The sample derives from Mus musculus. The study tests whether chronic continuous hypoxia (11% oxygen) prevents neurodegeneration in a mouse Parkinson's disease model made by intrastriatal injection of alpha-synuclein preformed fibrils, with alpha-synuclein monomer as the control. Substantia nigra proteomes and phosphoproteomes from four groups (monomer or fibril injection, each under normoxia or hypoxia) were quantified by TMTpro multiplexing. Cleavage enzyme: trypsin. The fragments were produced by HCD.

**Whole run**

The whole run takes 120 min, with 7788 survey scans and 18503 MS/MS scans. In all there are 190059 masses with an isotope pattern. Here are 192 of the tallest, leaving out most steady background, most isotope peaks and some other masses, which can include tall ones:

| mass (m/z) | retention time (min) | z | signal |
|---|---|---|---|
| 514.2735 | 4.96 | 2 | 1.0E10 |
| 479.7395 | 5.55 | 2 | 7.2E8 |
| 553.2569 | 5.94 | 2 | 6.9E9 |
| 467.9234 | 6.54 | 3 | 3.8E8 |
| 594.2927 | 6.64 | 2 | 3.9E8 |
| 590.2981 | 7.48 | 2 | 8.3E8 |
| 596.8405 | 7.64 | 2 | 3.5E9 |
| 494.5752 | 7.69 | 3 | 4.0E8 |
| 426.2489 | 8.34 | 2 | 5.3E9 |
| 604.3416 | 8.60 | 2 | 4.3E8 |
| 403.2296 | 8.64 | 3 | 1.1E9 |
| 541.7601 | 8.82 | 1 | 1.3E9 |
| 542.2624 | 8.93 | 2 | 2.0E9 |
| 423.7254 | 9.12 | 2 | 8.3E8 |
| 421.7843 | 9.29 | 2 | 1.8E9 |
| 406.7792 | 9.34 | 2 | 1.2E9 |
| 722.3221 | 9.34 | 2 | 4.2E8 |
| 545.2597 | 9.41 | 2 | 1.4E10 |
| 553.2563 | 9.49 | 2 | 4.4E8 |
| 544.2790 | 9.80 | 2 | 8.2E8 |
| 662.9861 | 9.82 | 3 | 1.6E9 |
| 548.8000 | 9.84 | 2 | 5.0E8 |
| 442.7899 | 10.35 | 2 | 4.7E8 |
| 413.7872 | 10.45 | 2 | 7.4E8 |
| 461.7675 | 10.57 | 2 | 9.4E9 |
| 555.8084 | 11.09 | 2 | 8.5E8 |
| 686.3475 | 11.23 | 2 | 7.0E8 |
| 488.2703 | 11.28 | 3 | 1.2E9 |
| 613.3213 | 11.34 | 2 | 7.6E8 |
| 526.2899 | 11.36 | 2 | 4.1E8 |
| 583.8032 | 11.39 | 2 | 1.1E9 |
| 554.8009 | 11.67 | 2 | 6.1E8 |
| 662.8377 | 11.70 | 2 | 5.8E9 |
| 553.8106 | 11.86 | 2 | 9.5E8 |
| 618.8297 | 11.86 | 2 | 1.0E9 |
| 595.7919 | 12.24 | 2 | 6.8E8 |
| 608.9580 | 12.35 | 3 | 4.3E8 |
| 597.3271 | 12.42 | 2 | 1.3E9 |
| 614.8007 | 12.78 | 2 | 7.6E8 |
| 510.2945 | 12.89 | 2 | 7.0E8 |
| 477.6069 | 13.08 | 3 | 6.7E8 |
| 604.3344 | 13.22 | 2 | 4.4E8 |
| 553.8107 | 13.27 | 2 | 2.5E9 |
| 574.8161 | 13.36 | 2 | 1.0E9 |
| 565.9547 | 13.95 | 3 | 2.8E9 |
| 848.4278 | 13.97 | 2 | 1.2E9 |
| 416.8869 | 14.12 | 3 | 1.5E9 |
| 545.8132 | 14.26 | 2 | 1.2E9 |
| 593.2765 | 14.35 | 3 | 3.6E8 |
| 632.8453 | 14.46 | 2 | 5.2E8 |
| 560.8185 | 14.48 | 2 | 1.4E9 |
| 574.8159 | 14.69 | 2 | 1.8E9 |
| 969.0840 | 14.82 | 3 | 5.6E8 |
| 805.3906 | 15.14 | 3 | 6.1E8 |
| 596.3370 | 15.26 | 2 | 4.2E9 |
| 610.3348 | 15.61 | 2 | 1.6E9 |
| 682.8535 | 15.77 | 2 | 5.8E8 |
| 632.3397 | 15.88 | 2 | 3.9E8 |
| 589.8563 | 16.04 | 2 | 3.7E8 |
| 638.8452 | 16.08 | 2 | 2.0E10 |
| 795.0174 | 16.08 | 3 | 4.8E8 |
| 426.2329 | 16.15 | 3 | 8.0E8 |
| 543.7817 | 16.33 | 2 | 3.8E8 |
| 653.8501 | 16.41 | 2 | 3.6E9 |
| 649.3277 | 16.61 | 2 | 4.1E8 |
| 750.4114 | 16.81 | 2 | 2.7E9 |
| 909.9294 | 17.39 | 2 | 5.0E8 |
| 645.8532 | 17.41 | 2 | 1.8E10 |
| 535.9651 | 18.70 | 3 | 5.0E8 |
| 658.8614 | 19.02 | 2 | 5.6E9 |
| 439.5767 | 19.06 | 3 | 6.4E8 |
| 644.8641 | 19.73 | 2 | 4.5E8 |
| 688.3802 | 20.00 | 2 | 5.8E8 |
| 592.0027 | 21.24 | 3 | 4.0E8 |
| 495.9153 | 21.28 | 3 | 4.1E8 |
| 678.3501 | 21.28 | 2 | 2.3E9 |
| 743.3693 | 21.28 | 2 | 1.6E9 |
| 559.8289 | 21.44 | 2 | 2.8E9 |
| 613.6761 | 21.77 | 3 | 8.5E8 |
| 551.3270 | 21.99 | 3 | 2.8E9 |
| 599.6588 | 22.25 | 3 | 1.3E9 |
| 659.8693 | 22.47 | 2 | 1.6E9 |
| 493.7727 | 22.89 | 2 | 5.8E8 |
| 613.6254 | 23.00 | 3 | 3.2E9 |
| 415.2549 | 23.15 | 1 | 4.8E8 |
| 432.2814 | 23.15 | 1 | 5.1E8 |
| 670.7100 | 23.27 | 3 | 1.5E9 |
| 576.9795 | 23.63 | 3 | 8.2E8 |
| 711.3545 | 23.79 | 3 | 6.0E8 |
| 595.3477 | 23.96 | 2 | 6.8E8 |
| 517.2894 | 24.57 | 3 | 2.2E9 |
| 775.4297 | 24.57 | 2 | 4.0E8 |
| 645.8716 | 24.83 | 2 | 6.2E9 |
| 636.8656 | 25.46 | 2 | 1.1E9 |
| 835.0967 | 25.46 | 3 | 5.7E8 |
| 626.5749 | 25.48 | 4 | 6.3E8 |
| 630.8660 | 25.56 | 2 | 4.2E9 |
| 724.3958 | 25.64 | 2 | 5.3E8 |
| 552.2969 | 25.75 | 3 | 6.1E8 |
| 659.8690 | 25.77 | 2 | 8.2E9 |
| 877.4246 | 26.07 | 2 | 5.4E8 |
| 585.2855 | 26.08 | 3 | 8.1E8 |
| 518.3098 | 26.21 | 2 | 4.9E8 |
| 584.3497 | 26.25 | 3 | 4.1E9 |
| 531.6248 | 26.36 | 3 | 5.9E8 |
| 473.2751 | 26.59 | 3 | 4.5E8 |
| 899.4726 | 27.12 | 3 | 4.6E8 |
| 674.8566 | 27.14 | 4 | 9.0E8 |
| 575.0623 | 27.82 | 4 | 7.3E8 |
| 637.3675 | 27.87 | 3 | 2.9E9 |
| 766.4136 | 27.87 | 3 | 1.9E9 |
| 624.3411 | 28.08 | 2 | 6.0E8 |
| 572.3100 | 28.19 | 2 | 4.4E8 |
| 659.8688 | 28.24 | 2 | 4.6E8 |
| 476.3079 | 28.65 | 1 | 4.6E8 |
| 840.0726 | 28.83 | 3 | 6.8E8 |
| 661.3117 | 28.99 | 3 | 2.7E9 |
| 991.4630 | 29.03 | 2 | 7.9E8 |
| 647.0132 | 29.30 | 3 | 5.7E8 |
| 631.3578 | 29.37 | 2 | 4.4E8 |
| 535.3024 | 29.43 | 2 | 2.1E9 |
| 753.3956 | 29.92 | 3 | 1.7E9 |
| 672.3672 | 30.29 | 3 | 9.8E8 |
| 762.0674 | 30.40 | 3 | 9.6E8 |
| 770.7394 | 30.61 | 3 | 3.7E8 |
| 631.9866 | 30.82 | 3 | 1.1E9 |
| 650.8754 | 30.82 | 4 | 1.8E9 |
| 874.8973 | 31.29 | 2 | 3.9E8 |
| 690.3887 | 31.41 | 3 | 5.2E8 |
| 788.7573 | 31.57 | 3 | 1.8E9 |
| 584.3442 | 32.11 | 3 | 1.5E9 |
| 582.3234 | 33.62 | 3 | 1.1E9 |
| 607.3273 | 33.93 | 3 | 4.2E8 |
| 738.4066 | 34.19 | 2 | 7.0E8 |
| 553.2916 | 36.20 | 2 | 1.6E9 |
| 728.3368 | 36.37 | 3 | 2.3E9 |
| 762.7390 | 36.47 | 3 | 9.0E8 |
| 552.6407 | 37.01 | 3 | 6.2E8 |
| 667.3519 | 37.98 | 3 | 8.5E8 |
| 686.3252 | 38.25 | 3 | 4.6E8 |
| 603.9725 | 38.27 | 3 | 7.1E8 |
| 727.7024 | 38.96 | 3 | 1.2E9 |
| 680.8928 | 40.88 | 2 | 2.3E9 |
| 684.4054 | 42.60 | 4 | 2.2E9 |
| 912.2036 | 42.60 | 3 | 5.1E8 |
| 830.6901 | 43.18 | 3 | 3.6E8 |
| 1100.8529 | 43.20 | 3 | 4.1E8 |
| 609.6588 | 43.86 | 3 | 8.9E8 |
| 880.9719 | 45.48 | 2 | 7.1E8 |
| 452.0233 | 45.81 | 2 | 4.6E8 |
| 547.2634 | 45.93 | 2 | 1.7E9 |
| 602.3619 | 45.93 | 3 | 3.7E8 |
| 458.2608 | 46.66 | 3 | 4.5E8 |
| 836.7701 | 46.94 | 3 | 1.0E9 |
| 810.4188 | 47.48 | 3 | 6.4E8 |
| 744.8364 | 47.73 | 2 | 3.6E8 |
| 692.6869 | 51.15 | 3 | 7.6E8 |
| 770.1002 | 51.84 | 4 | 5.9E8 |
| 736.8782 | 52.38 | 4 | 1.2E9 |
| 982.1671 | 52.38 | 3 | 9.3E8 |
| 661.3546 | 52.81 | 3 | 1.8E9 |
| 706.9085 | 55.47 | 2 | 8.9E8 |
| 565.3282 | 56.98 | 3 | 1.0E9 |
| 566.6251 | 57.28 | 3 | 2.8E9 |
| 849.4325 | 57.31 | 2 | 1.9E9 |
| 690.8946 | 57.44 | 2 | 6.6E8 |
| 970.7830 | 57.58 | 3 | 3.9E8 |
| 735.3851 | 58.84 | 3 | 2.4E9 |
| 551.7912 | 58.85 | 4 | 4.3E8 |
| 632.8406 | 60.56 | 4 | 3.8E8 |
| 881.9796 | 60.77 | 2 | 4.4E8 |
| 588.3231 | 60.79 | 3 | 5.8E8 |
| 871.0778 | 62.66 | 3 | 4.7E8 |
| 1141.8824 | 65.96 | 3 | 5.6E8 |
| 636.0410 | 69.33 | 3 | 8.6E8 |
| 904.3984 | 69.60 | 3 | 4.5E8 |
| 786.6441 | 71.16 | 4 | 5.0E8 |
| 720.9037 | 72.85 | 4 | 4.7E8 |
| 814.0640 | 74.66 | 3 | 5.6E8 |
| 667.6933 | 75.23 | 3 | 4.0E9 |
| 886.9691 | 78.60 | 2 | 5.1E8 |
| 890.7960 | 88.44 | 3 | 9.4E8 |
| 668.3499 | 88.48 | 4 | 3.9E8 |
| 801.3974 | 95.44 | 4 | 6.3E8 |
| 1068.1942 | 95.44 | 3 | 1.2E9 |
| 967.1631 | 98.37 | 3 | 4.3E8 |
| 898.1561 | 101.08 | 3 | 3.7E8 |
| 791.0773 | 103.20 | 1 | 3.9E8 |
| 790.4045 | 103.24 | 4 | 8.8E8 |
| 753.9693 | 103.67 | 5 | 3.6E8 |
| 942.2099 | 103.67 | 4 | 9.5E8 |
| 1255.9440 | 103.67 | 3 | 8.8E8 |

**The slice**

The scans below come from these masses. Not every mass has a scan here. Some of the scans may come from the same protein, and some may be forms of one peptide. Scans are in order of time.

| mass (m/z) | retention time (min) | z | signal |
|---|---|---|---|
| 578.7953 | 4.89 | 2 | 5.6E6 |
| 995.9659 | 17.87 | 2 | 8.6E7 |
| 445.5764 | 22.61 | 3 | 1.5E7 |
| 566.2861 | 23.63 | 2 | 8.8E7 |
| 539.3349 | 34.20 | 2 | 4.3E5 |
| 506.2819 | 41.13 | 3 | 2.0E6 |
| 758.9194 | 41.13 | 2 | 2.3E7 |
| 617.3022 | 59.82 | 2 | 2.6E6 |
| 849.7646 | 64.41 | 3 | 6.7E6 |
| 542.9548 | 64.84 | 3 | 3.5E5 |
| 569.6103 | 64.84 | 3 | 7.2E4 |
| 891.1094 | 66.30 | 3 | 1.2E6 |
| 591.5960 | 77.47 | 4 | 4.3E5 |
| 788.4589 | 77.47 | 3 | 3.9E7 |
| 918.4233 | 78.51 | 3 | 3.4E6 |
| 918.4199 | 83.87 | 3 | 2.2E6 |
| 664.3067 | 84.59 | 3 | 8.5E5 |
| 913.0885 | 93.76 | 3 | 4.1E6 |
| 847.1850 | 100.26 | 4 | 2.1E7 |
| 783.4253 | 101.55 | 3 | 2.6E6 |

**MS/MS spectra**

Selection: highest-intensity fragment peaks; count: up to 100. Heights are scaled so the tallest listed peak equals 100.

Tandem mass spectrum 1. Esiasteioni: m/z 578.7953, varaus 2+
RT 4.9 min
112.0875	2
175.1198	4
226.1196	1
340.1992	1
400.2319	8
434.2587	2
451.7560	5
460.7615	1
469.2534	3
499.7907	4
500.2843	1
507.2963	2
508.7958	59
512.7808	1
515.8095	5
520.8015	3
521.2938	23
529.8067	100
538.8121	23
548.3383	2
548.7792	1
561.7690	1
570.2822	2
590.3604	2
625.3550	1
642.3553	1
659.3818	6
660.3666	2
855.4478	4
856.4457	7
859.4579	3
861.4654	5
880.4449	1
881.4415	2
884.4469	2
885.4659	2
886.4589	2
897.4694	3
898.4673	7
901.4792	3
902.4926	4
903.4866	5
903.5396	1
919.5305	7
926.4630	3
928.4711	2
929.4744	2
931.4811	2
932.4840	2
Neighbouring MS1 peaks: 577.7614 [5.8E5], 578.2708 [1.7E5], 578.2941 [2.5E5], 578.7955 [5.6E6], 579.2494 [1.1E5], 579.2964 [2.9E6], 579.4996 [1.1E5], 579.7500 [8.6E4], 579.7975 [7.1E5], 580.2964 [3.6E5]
Sequences that fit: no reliable match

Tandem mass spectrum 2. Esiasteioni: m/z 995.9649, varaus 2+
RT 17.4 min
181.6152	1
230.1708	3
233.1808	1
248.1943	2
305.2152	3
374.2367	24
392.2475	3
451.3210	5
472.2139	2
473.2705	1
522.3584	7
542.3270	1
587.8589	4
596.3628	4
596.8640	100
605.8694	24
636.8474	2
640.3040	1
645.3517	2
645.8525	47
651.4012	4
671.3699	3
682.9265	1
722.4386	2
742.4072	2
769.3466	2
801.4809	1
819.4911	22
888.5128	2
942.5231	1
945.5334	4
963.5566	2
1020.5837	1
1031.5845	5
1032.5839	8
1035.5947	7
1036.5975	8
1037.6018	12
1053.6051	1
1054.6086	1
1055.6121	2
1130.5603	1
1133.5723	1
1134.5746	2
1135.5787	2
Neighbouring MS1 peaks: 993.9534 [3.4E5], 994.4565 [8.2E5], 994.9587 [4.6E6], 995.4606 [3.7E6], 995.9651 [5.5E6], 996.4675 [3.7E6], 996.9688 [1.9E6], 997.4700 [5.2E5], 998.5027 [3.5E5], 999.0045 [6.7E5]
Sequences that fit: no confident match

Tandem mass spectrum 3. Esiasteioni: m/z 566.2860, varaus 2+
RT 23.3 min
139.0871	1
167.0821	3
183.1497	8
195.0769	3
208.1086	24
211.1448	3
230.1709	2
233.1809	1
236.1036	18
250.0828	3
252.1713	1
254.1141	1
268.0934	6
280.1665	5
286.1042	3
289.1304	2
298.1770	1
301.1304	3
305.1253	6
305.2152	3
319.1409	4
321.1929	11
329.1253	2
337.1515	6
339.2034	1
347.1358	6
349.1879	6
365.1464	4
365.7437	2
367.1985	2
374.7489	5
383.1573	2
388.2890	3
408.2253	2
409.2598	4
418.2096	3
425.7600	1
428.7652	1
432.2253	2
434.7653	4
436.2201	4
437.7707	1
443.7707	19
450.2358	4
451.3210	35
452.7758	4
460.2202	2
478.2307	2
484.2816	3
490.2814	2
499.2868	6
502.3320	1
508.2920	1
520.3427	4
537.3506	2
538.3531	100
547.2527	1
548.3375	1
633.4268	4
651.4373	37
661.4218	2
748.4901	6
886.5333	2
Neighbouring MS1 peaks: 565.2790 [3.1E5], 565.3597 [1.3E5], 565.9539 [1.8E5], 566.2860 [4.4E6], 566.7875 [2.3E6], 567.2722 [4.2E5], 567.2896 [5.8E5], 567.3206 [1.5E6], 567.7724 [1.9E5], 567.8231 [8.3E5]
Sequences that fit:
1. [Acetyl]-SSS[Phospho]PLSK[TMTpro] - likely
Source protein: Ubiquitin-like modifier-activating enzyme 1 (Uba1, Q02053), if the peptide is right
Labelled peaks:
- 183.1497: PL-CO internal
- 211.1448: PL internal
- 280.1665: PLS-H2O internal
- 286.1042: b3-H3PO4
- 298.1770: PLS internal
- 305.2152: intact tag
- 365.7437: y4-H2O++
- 374.7489: y4++
- 383.1573: b4-H3PO4
- 409.2598: y5-H3PO4++
- 451.3210: y1
- 452.7758: y6-H3PO4++
- 520.3427: y2-H2O
- 538.3531: y2
- 633.4268: y3-H2O
- 651.4373: y3
- 748.4901: y4

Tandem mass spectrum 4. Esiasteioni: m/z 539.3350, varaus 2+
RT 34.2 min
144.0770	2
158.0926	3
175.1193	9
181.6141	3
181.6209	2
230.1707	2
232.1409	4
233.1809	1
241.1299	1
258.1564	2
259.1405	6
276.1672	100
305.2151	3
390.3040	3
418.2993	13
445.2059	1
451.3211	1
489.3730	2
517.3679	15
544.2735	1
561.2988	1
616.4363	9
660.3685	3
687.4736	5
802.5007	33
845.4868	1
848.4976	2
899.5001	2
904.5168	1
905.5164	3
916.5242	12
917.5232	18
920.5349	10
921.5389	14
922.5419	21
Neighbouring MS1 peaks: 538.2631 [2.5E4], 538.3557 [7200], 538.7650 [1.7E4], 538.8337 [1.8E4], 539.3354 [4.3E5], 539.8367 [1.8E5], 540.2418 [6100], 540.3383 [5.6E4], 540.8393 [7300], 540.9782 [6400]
Sequences that fit:
1. [TMTpro]-LVVADTR - near certain
Source protein: Ubiquitin-like modifier-activating enzyme 1 (Uba1, Q02053) (or a close relative)
Labelled peaks:
- 158.0926: y1-NH3
- 175.1193: y1
- 258.1564: y2-H2O
- 259.1405: y2-NH3
- 276.1672: y2
- 305.2151: intact tag
- 390.3040: a1
- 418.2993: b1
- 445.2059: y4-NH3
- 489.3730: a2
- 517.3679: b2
- 544.2735: y5-NH3
- 561.2988: y5
- 616.4363: b3
- 660.3685: y6
- 687.4736: b4
- 802.5007: b5

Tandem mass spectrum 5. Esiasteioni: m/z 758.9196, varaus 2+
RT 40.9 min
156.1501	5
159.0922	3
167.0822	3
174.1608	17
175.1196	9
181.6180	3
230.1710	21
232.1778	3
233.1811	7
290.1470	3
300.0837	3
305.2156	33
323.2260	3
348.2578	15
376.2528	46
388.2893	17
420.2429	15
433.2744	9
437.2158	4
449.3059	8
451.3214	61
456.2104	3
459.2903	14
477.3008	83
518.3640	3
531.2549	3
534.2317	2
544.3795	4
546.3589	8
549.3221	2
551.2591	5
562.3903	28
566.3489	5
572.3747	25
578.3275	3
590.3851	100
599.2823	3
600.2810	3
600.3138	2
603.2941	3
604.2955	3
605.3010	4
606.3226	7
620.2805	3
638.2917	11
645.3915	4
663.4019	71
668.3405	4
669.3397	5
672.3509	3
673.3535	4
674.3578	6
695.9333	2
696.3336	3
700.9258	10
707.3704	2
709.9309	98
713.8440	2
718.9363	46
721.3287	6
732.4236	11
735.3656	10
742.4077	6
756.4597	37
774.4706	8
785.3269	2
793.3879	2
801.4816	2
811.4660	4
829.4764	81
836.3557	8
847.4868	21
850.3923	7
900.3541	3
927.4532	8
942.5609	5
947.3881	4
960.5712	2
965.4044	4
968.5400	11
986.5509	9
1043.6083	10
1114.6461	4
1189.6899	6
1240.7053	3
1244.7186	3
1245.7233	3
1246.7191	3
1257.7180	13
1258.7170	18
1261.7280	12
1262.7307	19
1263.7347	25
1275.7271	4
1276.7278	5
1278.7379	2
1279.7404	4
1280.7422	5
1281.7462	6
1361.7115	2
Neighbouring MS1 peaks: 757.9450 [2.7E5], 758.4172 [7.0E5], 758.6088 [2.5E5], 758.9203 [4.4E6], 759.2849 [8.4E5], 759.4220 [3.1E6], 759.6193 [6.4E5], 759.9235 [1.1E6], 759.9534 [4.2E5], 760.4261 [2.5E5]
Sequences that fit:
1. [TMTpro]-ATLPS[Phospho]PDK[TMTpro] - near certain
Source protein: Ubiquitin-like modifier-activating enzyme 1 (Uba1, Q02053)
Labelled peaks:
- 305.2156: intact tag
- 348.2578: a1
- 376.2528: b1
- 449.3059: a2
- 451.3214: y1
- 459.2903: b2-H2O
- 477.3008: b2
- 549.3221: y2-NH3
- 562.3903: a3
- 566.3489: y2
- 572.3747: b3-H2O
- 590.3851: b3
- 645.3915: y3-H2O
- 663.4019: y3
- 709.9309: precursor-H3PO4++
- 732.4236: y4-H3PO4
- 756.4597: b5-H3PO4
- 829.4764: y5-H3PO4
- 927.4532: y5
- 942.5609: y6-H3PO4
- 968.5400: b7-H3PO4
- 1043.6083: y7-H3PO4

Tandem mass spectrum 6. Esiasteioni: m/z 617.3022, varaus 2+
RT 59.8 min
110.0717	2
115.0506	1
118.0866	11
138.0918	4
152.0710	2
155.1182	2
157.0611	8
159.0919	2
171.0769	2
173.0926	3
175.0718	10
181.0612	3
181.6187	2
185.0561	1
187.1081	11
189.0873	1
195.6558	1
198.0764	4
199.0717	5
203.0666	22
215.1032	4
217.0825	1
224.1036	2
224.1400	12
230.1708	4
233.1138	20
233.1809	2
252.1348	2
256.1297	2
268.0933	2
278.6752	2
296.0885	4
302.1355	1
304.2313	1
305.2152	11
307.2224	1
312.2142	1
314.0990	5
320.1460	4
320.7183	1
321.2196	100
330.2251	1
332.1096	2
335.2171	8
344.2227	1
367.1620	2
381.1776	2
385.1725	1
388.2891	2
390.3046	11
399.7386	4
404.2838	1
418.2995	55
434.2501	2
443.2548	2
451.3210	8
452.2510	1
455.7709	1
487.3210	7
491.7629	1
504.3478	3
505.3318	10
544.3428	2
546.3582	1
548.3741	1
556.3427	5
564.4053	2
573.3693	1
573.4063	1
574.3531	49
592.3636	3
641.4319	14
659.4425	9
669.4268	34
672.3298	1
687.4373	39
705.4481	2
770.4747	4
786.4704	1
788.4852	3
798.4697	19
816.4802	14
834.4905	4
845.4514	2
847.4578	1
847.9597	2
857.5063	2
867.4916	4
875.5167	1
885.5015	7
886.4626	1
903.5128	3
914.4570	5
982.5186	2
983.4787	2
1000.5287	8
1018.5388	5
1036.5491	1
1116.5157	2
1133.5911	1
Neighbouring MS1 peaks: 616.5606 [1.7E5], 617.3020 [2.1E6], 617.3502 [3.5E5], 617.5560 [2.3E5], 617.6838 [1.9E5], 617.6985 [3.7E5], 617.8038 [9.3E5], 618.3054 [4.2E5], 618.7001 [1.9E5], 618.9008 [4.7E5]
Sequences that fit:
1. [TMTpro]-LSS[Phospho]IESDV - near certain
Source protein: Glutamate receptor ionotropic, NMDA 2B (Grin2b, Q01097)
Labelled peaks:
- 118.0866: y1
- 215.1032: y2-H2O
- 233.1138: y2
- 302.1355: y3-H2O
- 305.2152: intact tag
- 314.0990: ESD-H2O internal
- 320.1460: y3
- 332.1096: ESD internal
- 390.3046: a1
- 418.2995: b1
- 487.3210: b2-H2O
- 505.3318: b2
- 574.3531: b3-H3PO4
- 672.3298: b3
- 687.4373: b4-H3PO4
- 816.4802: b5-H3PO4
- 886.4626: a5
- 903.5128: b6-H3PO4
- 914.4570: b5
- 983.4787: b6-H2O
- 1018.5388: b7-H3PO4
- 1116.5157: b7

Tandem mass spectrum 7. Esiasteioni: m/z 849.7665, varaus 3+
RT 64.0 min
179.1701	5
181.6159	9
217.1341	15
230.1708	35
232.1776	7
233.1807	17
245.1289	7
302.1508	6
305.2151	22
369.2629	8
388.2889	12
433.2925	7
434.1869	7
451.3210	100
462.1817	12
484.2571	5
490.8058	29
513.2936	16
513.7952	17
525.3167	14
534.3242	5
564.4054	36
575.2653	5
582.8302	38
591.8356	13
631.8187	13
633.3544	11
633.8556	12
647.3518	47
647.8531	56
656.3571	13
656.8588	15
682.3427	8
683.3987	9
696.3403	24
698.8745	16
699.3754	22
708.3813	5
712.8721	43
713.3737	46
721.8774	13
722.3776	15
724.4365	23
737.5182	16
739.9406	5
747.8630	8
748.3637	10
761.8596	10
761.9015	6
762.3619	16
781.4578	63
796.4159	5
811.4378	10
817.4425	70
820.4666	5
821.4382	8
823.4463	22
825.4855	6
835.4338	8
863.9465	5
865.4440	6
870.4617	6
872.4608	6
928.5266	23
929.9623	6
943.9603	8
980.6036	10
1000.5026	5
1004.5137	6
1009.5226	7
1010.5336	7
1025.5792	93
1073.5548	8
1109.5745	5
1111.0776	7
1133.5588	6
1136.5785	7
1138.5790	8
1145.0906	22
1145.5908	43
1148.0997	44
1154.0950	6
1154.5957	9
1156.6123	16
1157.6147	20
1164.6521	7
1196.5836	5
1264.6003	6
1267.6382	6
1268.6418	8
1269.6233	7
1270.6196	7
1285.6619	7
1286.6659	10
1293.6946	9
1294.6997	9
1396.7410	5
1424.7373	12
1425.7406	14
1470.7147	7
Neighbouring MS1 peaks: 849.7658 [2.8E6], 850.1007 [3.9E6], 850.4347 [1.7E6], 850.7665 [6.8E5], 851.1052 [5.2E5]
Sequences that fit:
1. [TMTpro]-K[TMTpro]QDS[Phospho]DEMPFGC[Carbamidomethyl]IK[TMTpro] - near certain
Source protein: E3 ubiquitin-protein ligase TTC3 (Ttc3, O88196)
Labelled peaks:
- 217.1341: PF-CO internal
- 245.1289: PF internal
- 302.1508: PFG internal
- 305.2151: intact tag
- 369.2629: b1++
- 433.2925: b2++
- 451.3210: y1
- 462.1817: PFGC[Carbamidomethyl] internal
- 490.8058: b3++
- 513.2936: y6++
- 513.7952: y6++ iso1
- 525.3167: b4-H3PO4++
- 564.4054: y2
- 575.2653: PFGC[Carbamidomethyl]I internal
- 582.8302: b5-H3PO4++
- 631.8187: b5++
- 647.3518: b6-H3PO4++
- 647.8531: b6-H3PO4++ iso1
- 696.3403: b6++
- 712.8721: b7-H3PO4++
- 713.3737: b7-H3PO4++ iso1
- 724.4365: y3
- 737.5182: b1
- 761.8596: b7++
- 762.3619: b7++ iso1
- 781.4578: y4
- 928.5266: y5
- 980.6036: b3
- 1025.5792: y6
- 1156.6123: y7
- 1157.6147: y7 iso1
- 1164.6521: b5-H3PO4
- 1268.6418: y8-NH3
- 1285.6619: y8
- 1286.6659: y8 iso1
- 1293.6946: b6-H3PO4
- 1294.6997: b6-H3PO4 iso1
- 1424.7373: b7-H3PO4
- 1425.7406: b7-H3PO4 iso1

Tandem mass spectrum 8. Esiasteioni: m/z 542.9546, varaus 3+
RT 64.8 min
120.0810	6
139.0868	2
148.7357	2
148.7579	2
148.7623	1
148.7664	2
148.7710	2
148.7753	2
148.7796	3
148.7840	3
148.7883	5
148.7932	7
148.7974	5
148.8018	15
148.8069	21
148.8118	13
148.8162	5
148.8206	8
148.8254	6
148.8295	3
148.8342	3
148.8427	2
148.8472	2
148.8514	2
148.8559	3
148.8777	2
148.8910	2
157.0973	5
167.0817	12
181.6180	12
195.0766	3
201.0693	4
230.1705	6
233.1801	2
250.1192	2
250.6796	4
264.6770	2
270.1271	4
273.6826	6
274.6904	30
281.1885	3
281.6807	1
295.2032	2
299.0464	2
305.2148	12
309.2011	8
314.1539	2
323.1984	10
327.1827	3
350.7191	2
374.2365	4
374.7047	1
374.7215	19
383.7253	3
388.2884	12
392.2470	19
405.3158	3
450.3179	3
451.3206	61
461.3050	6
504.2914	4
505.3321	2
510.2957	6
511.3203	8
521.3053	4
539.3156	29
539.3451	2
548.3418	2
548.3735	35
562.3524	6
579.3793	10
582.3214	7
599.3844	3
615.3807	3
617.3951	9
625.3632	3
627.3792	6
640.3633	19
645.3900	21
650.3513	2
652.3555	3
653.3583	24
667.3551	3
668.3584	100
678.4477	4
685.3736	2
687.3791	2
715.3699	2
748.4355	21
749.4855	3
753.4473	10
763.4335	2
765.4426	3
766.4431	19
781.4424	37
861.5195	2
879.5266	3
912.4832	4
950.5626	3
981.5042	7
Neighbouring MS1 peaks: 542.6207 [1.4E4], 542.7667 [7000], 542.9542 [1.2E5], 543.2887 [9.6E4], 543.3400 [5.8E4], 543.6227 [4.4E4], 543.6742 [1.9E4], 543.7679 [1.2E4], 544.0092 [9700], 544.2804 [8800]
Sequences that fit:
1. [TMTpro]-SFELMS[Phospho]PK[TMTpro] - near certain
Source protein: Dual 3',5'-cyclic-AMP and -GMP phosphodiesterase 11A (Pde11a, P0C1Q2)
Labelled peaks:
- 120.0810: Imm-F
- 274.6904: y2++
- 299.0464: MS[Phospho] internal
- 305.2148: intact tag
- 309.2011: y3-H3PO4++
- 374.7215: y4-H3PO4++
- 392.2470: b1
- 451.3206: y1
- 510.2957: precursor-H3PO4+++
- 511.3203: a2
- 521.3053: b2-H2O
- 539.3156: b2
- 548.3735: y2
- 617.3951: y3-H3PO4
- 640.3633: a3
- 650.3513: b3-H2O
- 668.3584: b3
- 715.3699: y3
- 748.4355: y4-H3PO4
- 753.4473: a4
- 763.4335: b4-H2O
- 781.4424: b4
- 861.5195: y5-H3PO4
- 912.4832: b5
- 981.5042: b6-H3PO4
Likely also present: [TMTpro]-YNALLAVQK[TMTpro] (3+, m/z 543.34): y2 579.3793, b2 582.3214, b3 653.3583, y3 678.4477, y4 749.4855, b4 766.4431, b5 879.5266, b6 950.5626

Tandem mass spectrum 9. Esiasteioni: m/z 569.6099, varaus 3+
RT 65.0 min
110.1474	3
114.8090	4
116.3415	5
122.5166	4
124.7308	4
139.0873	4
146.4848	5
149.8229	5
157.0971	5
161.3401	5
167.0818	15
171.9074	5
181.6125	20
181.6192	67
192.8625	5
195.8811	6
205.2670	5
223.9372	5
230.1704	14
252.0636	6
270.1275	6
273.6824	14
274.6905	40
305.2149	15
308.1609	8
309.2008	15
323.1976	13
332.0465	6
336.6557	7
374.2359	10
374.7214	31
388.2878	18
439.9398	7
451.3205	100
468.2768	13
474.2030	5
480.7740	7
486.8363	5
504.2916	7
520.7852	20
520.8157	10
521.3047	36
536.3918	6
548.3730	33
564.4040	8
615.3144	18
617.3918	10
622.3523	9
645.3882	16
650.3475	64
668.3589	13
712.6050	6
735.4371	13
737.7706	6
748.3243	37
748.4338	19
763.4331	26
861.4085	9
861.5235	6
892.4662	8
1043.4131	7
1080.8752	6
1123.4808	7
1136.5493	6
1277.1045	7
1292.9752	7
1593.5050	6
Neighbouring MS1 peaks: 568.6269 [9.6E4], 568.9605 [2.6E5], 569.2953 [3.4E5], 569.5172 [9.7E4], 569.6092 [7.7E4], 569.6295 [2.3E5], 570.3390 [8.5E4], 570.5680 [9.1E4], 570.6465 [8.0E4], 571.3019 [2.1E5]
Compared with scan 8, the neutral mass is about 79.97 Da heavier. The peaks in common include scan 8's y1, y2 and y2++. Moved by the same mass: that scan's b3 to 748.3243, b4 to 861.4085.
Sequences that fit:
1. [TMTpro]-S[Phospho]FELMS[Phospho]PK[TMTpro] - near certain
Source protein: Dual 3',5'-cyclic-AMP and -GMP phosphodiesterase 11A (Pde11a, P0C1Q2)
Labelled peaks:
- 274.6905: y2++
- 305.2149: intact tag
- 309.2008: y3-H3PO4++
- 374.7214: y4-H3PO4++
- 451.3205: y1
- 521.3047: b2-H3PO4
- 548.3730: y2
- 617.3918: y3-H3PO4
- 650.3475: b3-H3PO4
- 748.3243: b3
- 748.4338: y4-H3PO4
- 763.4331: b4-H3PO4
- 861.4085: b4
- 861.5235: y5-H3PO4

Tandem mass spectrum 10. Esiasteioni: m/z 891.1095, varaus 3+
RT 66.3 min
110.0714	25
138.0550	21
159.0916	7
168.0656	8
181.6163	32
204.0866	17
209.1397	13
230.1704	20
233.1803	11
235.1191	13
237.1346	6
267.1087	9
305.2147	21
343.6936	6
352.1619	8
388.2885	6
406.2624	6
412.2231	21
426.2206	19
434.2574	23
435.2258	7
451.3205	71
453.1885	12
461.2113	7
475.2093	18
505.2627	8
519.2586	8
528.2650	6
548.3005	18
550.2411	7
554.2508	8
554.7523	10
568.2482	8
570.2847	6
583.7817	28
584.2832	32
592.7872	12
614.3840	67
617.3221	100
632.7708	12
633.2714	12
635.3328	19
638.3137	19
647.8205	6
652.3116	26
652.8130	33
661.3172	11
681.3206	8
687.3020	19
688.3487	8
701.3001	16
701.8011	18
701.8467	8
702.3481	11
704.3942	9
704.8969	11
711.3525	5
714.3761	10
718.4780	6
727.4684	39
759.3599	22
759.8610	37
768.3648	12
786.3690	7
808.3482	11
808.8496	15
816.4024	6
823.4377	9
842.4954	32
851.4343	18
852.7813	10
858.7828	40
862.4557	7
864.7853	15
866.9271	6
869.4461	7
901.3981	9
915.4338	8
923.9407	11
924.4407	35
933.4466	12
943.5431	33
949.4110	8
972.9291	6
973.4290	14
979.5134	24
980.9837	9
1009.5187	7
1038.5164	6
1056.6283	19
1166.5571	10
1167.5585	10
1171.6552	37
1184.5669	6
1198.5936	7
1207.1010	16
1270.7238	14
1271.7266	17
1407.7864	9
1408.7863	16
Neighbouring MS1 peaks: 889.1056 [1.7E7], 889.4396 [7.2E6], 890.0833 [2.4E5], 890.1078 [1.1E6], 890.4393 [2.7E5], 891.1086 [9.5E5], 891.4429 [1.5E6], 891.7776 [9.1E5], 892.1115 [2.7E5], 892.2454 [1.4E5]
Sequences that fit:
1. [TMTpro]-ENS[Phospho]PHWEHVDLTDIYK[TMTpro] - near certain
Source protein: Glutamate receptor ionotropic, NMDA 2B (Grin2b, Q01097)
Labelled peaks:
- 110.0714: Imm-H
- 159.0916: Imm-W
- 209.1397: HV-CO internal
- 235.1191: PH internal
- 237.1346: HV internal
- 267.1087: EH internal
- 305.2147: intact tag
- 352.1619: HVD internal
- 406.2624: a1
- 426.2206: b5-H3PO4++
- 434.2574: b1
- 451.3205: y1
- 453.1885: HWE internal
- 475.2093: b5++
- 519.2586: b6-H3PO4++
- 548.3005: b2
- 550.2411: PHWE internal
- 568.2482: b6++
- 583.7817: b7-H3PO4++
- 584.2832: b7-H3PO4++ iso1
- 614.3840: y2
- 617.3221: b3-H3PO4
- 632.7708: b7++
- 633.2714: b7++ iso1
- 652.3116: b8-H3PO4++
- 652.8130: b8-H3PO4++ iso1
- 687.3020: a3
- 701.3001: b8++
- 701.8011: b8++ iso1
- 701.8467: b9-H3PO4++
- 702.3481: b9-H3PO4++ iso1
- 704.3942: y9++
- 704.8969: y9++ iso1
- 714.3761: b4-H3PO4
- 727.4684: y3
- 759.3599: b10-H3PO4++
- 759.8610: b10-H3PO4++ iso1
- 786.3690: PHWEHV internal
- 808.3482: b10++
- 808.8496: b10++ iso1
- 842.4954: y4
- 851.4343: b5-H3PO4
- 923.9407: b13-H3PO4++
- 943.5431: y5
- 949.4110: b5
- 972.9291: b13++
- 973.4290: b13++ iso1
- 1056.6283: y6
- 1166.5571: b7-H3PO4
- 1167.5585: b7-H3PO4 iso1
- 1171.6552: y7
- 1270.7238: y8
- 1271.7266: y8 iso1
- 1407.7864: y9

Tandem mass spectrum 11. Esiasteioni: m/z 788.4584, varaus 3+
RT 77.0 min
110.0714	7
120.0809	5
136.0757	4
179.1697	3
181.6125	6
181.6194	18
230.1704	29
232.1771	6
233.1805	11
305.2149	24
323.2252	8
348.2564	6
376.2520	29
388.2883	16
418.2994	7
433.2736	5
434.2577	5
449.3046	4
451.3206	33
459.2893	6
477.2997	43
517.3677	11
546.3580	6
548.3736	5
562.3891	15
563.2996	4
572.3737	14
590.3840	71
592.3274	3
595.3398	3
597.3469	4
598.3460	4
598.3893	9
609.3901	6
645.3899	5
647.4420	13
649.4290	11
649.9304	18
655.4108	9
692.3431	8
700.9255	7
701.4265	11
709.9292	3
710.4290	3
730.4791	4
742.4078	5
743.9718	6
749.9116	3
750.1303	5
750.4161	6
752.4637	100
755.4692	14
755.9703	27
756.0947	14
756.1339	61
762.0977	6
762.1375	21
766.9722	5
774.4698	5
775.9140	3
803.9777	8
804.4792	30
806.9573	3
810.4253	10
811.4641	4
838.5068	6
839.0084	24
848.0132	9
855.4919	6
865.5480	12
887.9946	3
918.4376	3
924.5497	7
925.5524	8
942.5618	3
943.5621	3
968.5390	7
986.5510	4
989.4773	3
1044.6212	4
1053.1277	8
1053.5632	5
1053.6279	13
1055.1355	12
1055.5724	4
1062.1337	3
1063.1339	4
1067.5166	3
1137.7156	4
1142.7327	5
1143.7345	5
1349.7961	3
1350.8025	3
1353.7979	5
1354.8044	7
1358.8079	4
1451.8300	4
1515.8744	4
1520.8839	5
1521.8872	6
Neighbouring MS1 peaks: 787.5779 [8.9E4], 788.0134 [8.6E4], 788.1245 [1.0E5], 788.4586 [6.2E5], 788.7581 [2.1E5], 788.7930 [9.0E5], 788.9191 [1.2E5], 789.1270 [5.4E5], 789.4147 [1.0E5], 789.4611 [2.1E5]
Relative to scan 5, the neutral mass is about 846.53 Da heavier. The peaks in common include that scan's b1, b2, b3 and y1.
Sequences that fit:
1. [TMTpro]-ATLPS[Phospho]PDK[TMTpro]LPGFK[TMTpro] - near certain
Source protein: Ubiquitin-like modifier-activating enzyme 1 (Uba1, Q02053)
Labelled peaks:
- 120.0809: Imm-F
- 305.2149: intact tag
- 348.2564: a1
- 376.2520: b1
- 433.2736: y5++
- 449.3046: a2
- 451.3206: y1
- 459.2893: b2-H2O
- 477.2997: b2
- 562.3891: a3
- 572.3737: b3-H2O
- 590.3840: b3
- 598.3893: y2
- 645.3899: PDK[TMTpro] internal
- 649.4290: y6++
- 649.9304: y6++ iso1
- 655.4108: y3
- 700.9255: b8-H3PO4++
- 701.4265: b8-H3PO4++ iso1
- 749.9116: b8++
- 752.4637: y4
- 755.4692: y8++
- 838.5068: y10-H3PO4++
- 865.5480: y5
- 968.5390: b7-H3PO4

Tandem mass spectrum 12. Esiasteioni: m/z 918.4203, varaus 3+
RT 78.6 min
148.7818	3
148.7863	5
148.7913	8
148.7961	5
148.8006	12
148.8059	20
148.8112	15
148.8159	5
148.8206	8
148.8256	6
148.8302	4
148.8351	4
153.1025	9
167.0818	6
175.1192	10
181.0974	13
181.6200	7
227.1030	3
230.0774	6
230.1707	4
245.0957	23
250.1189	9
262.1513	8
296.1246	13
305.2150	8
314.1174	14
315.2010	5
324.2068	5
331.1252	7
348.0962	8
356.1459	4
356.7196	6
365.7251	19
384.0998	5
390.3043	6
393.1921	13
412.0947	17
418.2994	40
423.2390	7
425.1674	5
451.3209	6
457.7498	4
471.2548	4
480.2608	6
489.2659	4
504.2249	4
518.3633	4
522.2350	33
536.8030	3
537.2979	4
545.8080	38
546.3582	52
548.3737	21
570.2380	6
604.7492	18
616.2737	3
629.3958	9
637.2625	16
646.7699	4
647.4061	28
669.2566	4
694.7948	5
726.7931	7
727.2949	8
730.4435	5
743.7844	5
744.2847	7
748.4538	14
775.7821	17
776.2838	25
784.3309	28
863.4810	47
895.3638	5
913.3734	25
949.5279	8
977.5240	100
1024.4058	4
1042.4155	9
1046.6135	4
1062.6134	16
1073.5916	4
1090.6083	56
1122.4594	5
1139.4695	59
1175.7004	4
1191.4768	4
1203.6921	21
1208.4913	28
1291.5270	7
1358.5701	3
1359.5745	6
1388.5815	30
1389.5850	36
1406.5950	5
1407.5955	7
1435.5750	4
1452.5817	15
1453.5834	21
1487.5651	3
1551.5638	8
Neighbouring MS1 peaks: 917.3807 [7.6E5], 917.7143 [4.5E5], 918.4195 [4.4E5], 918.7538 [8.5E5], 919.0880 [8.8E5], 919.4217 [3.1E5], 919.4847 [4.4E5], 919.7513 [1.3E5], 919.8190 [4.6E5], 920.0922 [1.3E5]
Sequences that fit:
1. [TMTpro]-LQTTDNLLPM[Oxidation]S[Phospho]PEEFDEMSR - near certain
Source protein: Signal transducer and activator of transcription 1 (Stat1, P42225)
Labelled peaks:
- 175.1192: y1
- 227.1030: PE internal
- 230.0774: DN internal
- 245.0957: PM[Oxidation] internal
- 262.1513: y2
- 305.2150: intact tag
- 331.1252: TDN internal
- 356.1459: PEE internal
- 390.3043: a1
- 393.1921: y3
- 412.0947: PM[Oxidation]S[Phospho] internal
- 418.2994: b1
- 504.2249: y4-H2O
- 518.3633: a2
- 522.2350: y4
- 546.3582: b2
- 570.2380: y9++
- 604.7492: y10-H3PO4++
- 629.3958: b3-H2O
- 637.2625: y5
- 647.4061: b3
- 726.7931: y12-H3PO4++
- 727.2949: y12-H3PO4++ iso1
- 730.4435: b4-H2O
- 743.7844: y12-CH4SO++
- 744.2847: y12-CH4SO++ iso1
- 748.4538: b4
- 775.7821: y12++
- 776.2838: y12++ iso1
- 784.3309: y6
- 863.4810: b5
- 895.3638: y7-H2O
- 913.3734: y7
- 949.5279: a6
- 977.5240: b6
- 1024.4058: y8-H2O
- 1042.4155: y8
- 1062.6134: a7
- 1073.5916: b7-NH3
- 1090.6083: b7
- 1139.4695: y9
- 1175.7004: a8
- 1203.6921: b8
- 1208.4913: y10-H3PO4
- 1452.5817: y12-H3PO4
- 1453.5834: y12-H3PO4 iso1

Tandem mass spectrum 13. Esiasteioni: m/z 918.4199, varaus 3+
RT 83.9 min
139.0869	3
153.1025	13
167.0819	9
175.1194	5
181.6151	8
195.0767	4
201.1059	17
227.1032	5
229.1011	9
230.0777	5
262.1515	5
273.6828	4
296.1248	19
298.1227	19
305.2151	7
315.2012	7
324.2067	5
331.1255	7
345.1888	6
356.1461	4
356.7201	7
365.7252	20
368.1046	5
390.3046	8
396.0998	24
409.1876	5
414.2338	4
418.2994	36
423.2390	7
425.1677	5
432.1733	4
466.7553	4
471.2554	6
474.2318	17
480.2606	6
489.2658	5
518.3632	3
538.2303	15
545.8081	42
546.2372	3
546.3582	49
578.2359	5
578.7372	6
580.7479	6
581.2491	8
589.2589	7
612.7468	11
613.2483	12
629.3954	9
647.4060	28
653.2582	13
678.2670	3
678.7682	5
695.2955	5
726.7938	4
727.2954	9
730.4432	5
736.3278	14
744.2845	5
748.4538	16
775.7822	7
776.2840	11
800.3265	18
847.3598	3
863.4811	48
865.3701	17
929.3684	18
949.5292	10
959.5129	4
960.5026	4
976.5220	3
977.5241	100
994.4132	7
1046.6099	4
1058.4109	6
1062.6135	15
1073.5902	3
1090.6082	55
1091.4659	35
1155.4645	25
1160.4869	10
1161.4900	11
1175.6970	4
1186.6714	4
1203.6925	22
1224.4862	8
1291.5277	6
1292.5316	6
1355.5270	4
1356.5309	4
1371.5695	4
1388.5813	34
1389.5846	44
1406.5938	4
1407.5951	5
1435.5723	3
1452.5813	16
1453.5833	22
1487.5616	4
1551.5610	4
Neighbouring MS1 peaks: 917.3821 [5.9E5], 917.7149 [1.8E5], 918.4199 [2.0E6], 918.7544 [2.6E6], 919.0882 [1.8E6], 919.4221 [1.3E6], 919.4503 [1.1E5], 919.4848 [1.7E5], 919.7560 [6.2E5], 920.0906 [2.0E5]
The same precursor as scan 12, but 5 min later. A modification may sit on another residue here, which would move the fragments between the two sites. The peaks in common include that scan's b4, b5, b6, b7, b8, y1, y2 and y12++.
Sequences that fit:
1. [TMTpro]-LQTTDNLLPMS[Phospho]PEEFDEM[Oxidation]SR - near certain
Source protein: Signal transducer and activator of transcription 1 (Stat1, P42225)
Labelled peaks:
- 175.1194: y1
- 201.1059: PM-CO internal
- 227.1032: PE internal
- 229.1011: PM internal
- 230.0777: DN internal
- 262.1515: y2
- 305.2151: intact tag
- 331.1255: TDN internal
- 345.1888: y3-CH4SO
- 356.1461: PEE internal
- 390.3046: a1
- 396.0998: PMS[Phospho] internal
- 409.1876: y3
- 418.2994: b1
- 432.1733: TTDN internal
- 474.2318: y4-CH4SO
- 518.3632: a2
- 538.2303: y4
- 546.2372: y9-CH4SO++
- 546.3582: b2
- 578.2359: y9++
- 578.7372: y9++ iso1
- 589.2589: y5-CH4SO
- 612.7468: y10-H3PO4++
- 613.2483: y10-H3PO4++ iso1
- 629.3954: b3-H2O
- 647.4060: b3
- 653.2582: y5
- 678.2670: y11-H3PO4++
- 678.7682: y11-H3PO4++ iso1
- 726.7938: y12-H3PO4++
- 730.4432: b4-H2O
- 736.3278: y6-CH4SO
- 748.4538: b4
- 775.7822: y12++
- 776.2840: y12++ iso1
- 800.3265: y6
- 863.4811: b5
- 865.3701: y7-CH4SO
- 929.3684: y7
- 949.5292: a6
- 959.5129: b6-H2O
- 960.5026: b6-NH3
- 977.5241: b6
- 994.4132: y8-CH4SO
- 1058.4109: y8
- 1062.6135: a7
- 1073.5902: b7-NH3
- 1090.6082: b7
- 1091.4659: y9-CH4SO
- 1155.4645: y9
- 1175.6970: a8
- 1186.6714: b8-NH3
- 1203.6925: b8
- 1224.4862: y10-H3PO4
- 1355.5270: y11-H3PO4
- 1356.5309: y11-H3PO4 iso1
- 1452.5813: y12-H3PO4
- 1453.5833: y12-H3PO4 iso1

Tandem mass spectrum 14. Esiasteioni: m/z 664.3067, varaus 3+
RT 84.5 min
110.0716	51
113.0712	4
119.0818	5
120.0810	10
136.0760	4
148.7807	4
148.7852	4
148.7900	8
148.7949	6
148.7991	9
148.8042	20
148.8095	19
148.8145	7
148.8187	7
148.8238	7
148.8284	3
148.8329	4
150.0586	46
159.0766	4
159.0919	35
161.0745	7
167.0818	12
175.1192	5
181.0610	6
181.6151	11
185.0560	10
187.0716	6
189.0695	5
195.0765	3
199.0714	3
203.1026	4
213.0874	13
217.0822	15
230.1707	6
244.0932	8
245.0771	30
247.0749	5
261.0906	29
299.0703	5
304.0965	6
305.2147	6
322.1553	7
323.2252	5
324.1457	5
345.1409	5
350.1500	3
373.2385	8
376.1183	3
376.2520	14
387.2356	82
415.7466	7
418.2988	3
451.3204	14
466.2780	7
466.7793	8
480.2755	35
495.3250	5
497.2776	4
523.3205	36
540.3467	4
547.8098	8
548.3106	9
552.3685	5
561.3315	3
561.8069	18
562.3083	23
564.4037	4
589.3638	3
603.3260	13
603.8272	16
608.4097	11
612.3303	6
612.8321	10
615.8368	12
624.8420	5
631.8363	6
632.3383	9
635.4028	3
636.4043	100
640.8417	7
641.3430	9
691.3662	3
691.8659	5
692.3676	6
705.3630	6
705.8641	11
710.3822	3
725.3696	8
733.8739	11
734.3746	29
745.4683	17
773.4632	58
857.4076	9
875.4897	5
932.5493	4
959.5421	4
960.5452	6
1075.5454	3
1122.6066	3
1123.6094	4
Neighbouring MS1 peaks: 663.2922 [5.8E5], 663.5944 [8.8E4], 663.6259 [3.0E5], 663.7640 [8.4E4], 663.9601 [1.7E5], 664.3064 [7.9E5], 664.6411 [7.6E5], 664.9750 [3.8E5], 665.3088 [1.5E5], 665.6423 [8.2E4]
Sequences that fit:
1. [TMTpro]-AGRS[Phospho]PPGRS[Phospho]SC[Carbamidomethyl]PAAR - long shot
2. [TMTpro]-AGRS[Phospho]PPGRSS[Phospho]C[Carbamidomethyl]PAAR - long shot
3. [TMTpro]-AGRSPPGRS[Phospho]S[Phospho]C[Carbamidomethyl]PAAR - long shot
Positional isomers that this scan does not fully resolve.
Source protein: Uncharacterized protein (A730035I17Rik, Q8BXY0), if the peptide is right
Labelled peaks for the first candidate:
- 175.1192: y1
- 305.2147: intact tag
- 322.1553: y6-H2O++
- 376.2520: b1
- 589.3638: b3

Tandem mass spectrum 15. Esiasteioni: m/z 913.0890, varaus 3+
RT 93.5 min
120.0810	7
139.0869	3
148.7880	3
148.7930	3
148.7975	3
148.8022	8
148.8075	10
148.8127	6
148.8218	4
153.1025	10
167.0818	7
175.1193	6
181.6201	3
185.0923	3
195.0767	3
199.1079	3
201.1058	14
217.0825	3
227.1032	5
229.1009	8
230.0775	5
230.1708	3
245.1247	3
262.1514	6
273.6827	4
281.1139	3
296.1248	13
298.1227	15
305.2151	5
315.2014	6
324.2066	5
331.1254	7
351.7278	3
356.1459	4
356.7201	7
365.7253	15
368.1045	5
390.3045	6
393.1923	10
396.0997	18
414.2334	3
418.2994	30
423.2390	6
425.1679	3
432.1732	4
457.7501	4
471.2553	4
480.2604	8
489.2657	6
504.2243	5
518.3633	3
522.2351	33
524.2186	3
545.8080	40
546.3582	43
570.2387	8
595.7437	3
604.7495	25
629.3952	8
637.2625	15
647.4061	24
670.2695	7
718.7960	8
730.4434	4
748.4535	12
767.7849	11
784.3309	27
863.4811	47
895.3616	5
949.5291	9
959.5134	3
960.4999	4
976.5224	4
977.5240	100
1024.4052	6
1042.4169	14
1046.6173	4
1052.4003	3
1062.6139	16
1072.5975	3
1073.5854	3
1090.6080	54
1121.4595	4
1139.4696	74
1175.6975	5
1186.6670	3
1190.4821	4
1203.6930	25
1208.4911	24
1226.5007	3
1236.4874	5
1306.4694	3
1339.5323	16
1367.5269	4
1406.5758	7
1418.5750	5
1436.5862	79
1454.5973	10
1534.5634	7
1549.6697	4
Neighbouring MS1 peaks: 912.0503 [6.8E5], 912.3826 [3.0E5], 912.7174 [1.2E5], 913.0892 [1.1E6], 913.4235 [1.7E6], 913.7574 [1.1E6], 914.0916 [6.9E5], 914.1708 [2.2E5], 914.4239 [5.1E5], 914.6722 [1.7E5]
Relative to scan 13, the neutral mass is about 15.99 Da lighter. Shared peaks include that scan's b3, b4, b5, b6, b7, b8, y1 and y2. Shifted by that mass: scan 13's y3 to 393.1923, y4 to 522.2351, y5 to 637.2625, y6 to 784.3309, y8 to 1042.4169.
Sequences that fit:
1. [TMTpro]-LQTTDNLLPMS[Phospho]PEEFDEMSR - near certain
Source protein: Signal transducer and activator of transcription 1 (Stat1, P42225)
Labelled peaks:
- 120.0810: Imm-F
- 175.1193: y1
- 199.1079: PE-CO internal
- 201.1058: PM-CO internal
- 217.0825: TD internal
- 227.1032: PE internal
- 229.1009: PM internal
- 230.0775: DN internal
- 245.1247: y2-NH3
- 262.1514: y2
- 305.2151: intact tag
- 331.1254: TDN internal
- 356.1459: PEE internal
- 390.3045: a1
- 393.1923: y3
- 396.0997: PMS[Phospho] internal
- 418.2994: b1
- 432.1732: TTDN internal
- 504.2243: y4-H2O
- 518.3633: a2
- 522.2351: y4
- 546.3582: b2
- 570.2387: y9++
- 604.7495: y10-H3PO4++
- 629.3952: b3-H2O
- 637.2625: y5
- 647.4061: b3
- 670.2695: y11-H3PO4++
- 718.7960: y12-H3PO4++
- 730.4434: b4-H2O
- 748.4535: b4
- 767.7849: y12++
- 784.3309: y6
- 863.4811: b5
- 895.3616: y7-H2O
- 949.5291: a6
- 959.5134: b6-H2O
- 960.4999: b6-NH3
- 977.5240: b6
- 1024.4052: y8-H2O
- 1042.4169: y8
- 1062.6139: a7
- 1072.5975: b7-H2O
- 1073.5854: b7-NH3
- 1090.6080: b7
- 1121.4595: y9-H2O
- 1139.4696: y9
- 1175.6975: a8
- 1186.6670: b8-NH3
- 1203.6930: b8
- 1208.4911: y10-H3PO4
- 1306.4694: y10
- 1339.5323: y11-H3PO4
- 1436.5862: y12-H3PO4
- 1534.5634: y12
- 1549.6697: y13-H3PO4

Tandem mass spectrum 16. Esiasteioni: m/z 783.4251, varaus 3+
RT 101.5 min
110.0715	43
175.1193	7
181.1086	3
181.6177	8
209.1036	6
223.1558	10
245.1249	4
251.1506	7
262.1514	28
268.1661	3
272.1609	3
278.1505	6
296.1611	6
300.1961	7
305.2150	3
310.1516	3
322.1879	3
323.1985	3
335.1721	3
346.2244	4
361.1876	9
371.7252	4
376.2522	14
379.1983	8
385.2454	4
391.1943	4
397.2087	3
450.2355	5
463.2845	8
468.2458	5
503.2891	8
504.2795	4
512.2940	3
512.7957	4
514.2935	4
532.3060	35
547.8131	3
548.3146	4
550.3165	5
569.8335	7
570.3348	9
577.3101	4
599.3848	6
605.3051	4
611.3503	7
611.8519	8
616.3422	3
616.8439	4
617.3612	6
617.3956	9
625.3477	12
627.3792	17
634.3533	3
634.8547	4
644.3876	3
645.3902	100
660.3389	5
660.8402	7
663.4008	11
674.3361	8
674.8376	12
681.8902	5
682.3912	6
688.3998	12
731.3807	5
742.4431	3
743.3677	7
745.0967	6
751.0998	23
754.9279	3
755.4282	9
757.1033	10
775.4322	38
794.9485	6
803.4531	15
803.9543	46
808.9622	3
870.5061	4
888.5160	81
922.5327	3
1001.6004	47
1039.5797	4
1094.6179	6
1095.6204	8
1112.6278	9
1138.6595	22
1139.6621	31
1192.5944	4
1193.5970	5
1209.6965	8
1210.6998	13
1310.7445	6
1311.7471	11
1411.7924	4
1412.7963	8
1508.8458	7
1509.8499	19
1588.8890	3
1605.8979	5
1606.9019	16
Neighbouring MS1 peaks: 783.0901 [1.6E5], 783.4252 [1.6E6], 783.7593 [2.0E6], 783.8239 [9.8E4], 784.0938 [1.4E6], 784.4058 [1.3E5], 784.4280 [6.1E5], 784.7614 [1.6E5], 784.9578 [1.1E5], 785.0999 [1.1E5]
Sequences that fit:
1. [TMTpro]-ASS[Phospho]LPPTTAHILSALLESR - near certain
Source protein: Dual 3',5'-cyclic-AMP and -GMP phosphodiesterase 11A (Pde11a, P0C1Q2)
Labelled peaks:
- 110.0715: Imm-H
- 175.1193: y1
- 181.1086: AH-CO internal
- 209.1036: AH internal
- 223.1558: HI-CO internal
- 245.1249: y2-NH3
- 251.1506: HI internal
- 262.1514: y2
- 272.1609: LSA internal
- 278.1505: PPT-H2O internal
- 296.1611: PPT internal
- 305.2150: intact tag
- 310.1516: TAH internal
- 322.1879: AHI internal
- 376.2522: b1
- 385.2454: ILSA internal
- 391.1943: y3
- 397.2087: PPTT internal
- 463.2845: b2
- 468.2458: PPTTA internal
- 504.2795: y4
- 532.3060: b3-H3PO4
- 569.8335: y10++
- 570.3348: y10++ iso1
- 605.3051: PPTTAH internal
- 617.3612: y5
- 625.3477: b10-H3PO4++
- 645.3902: b4-H3PO4
- 674.3361: b10++
- 674.8376: b10++ iso1
- 681.8902: b11-H3PO4++
- 682.3912: b11-H3PO4++ iso1
- 688.3998: y6
- 742.4431: b5-H3PO4
- 743.3677: b4
- 754.9279: y14++
- 775.4322: y7
- 803.4531: y15++
- 870.5061: y8-H2O
- 888.5160: y8
- 1001.6004: y9
- 1112.6278: b9-H3PO4
- 1138.6595: y10
- 1139.6621: y10 iso1
- 1192.5944: b9-H2O
- 1193.5970: b9-H2O iso1
- 1209.6965: y11
- 1310.7445: y12
- 1411.7924: y13
- 1508.8458: y14
- 1605.8979: y15

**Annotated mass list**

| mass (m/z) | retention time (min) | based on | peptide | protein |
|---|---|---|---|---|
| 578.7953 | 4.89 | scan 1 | no label | - |
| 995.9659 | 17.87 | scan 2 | no label | - |
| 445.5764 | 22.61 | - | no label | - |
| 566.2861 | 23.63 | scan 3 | [Acetyl]-SSS[Phospho]PLSK[TMTpro] (uncertain) | Uba1, if the peptide is right |
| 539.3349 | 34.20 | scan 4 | [TMTpro]-LVVADTR | Uba1 (or a close relative) |
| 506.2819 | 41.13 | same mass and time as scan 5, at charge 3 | [TMTpro]-ATLPS[Phospho]PDK[TMTpro] | Uba1 |
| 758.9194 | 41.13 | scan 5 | [TMTpro]-ATLPS[Phospho]PDK[TMTpro] | Uba1 |
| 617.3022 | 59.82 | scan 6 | [TMTpro]-LSS[Phospho]IESDV | Grin2b |
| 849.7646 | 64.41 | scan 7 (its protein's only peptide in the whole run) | [TMTpro]-K[TMTpro]QDS[Phospho]DEMPFGC[Carbamidomethyl]IK[TMTpro] | Ttc3 (rests on one peptide) |
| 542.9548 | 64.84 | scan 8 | [TMTpro]-SFELMS[Phospho]PK[TMTpro] | Pde11a |
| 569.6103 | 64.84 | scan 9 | [TMTpro]-S[Phospho]FELMS[Phospho]PK[TMTpro] | Pde11a |
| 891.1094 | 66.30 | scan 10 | [TMTpro]-ENS[Phospho]PHWEHVDLTDIYK[TMTpro] | Grin2b |
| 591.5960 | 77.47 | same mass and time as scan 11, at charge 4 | [TMTpro]-ATLPS[Phospho]PDK[TMTpro]LPGFK[TMTpro] | Uba1 |
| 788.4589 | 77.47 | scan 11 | [TMTpro]-ATLPS[Phospho]PDK[TMTpro]LPGFK[TMTpro] | Uba1 |
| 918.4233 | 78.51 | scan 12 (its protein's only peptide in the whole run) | [TMTpro]-LQTTDNLLPM[Oxidation]S[Phospho]PEEFDEMSR | Stat1 (rests on one peptide) |
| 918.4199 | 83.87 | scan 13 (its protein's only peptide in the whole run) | [TMTpro]-LQTTDNLLPMS[Phospho]PEEFDEM[Oxidation]SR | Stat1 (rests on one peptide) |
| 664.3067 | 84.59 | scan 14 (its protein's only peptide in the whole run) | [TMTpro]-AGRS[Phospho]PPGRS[Phospho]SC[Carbamidomethyl]PAAR (only a guess) | Uncharacterized protein (Q8BXY0), if the peptide is right (rests on one peptide) |
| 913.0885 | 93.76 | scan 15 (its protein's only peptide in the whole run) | [TMTpro]-LQTTDNLLPMS[Phospho]PEEFDEMSR | Stat1 (rests on one peptide) |
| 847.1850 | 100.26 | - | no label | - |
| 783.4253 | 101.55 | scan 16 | [TMTpro]-ASS[Phospho]LPPTTAHILSALLESR | Pde11a |

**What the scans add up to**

- Scans 4, 5 and 11: 3 peptides of Ubiquitin-like modifier-activating enzyme 1 (Uba1, Q02053). These scans cover residues 186-192 and 831-843 of its 1058 residues. 1 of the peptides could also come from a close relative. Scan 3 may belong here too.
- Scans 6 and 10: 2 peptides of Glutamate receptor ionotropic, NMDA 2B (Grin2b, Q01097). These scans cover residues 1141-1156 and 1475-1482 of its 1482 residues.
- Scans 8, 9 and 16: 2 peptides of Dual 3',5'-cyclic-AMP and -GMP phosphodiesterase 11A (Pde11a, P0C1Q2). These scans cover residues 161-179 and 441-448 of its 933 residues.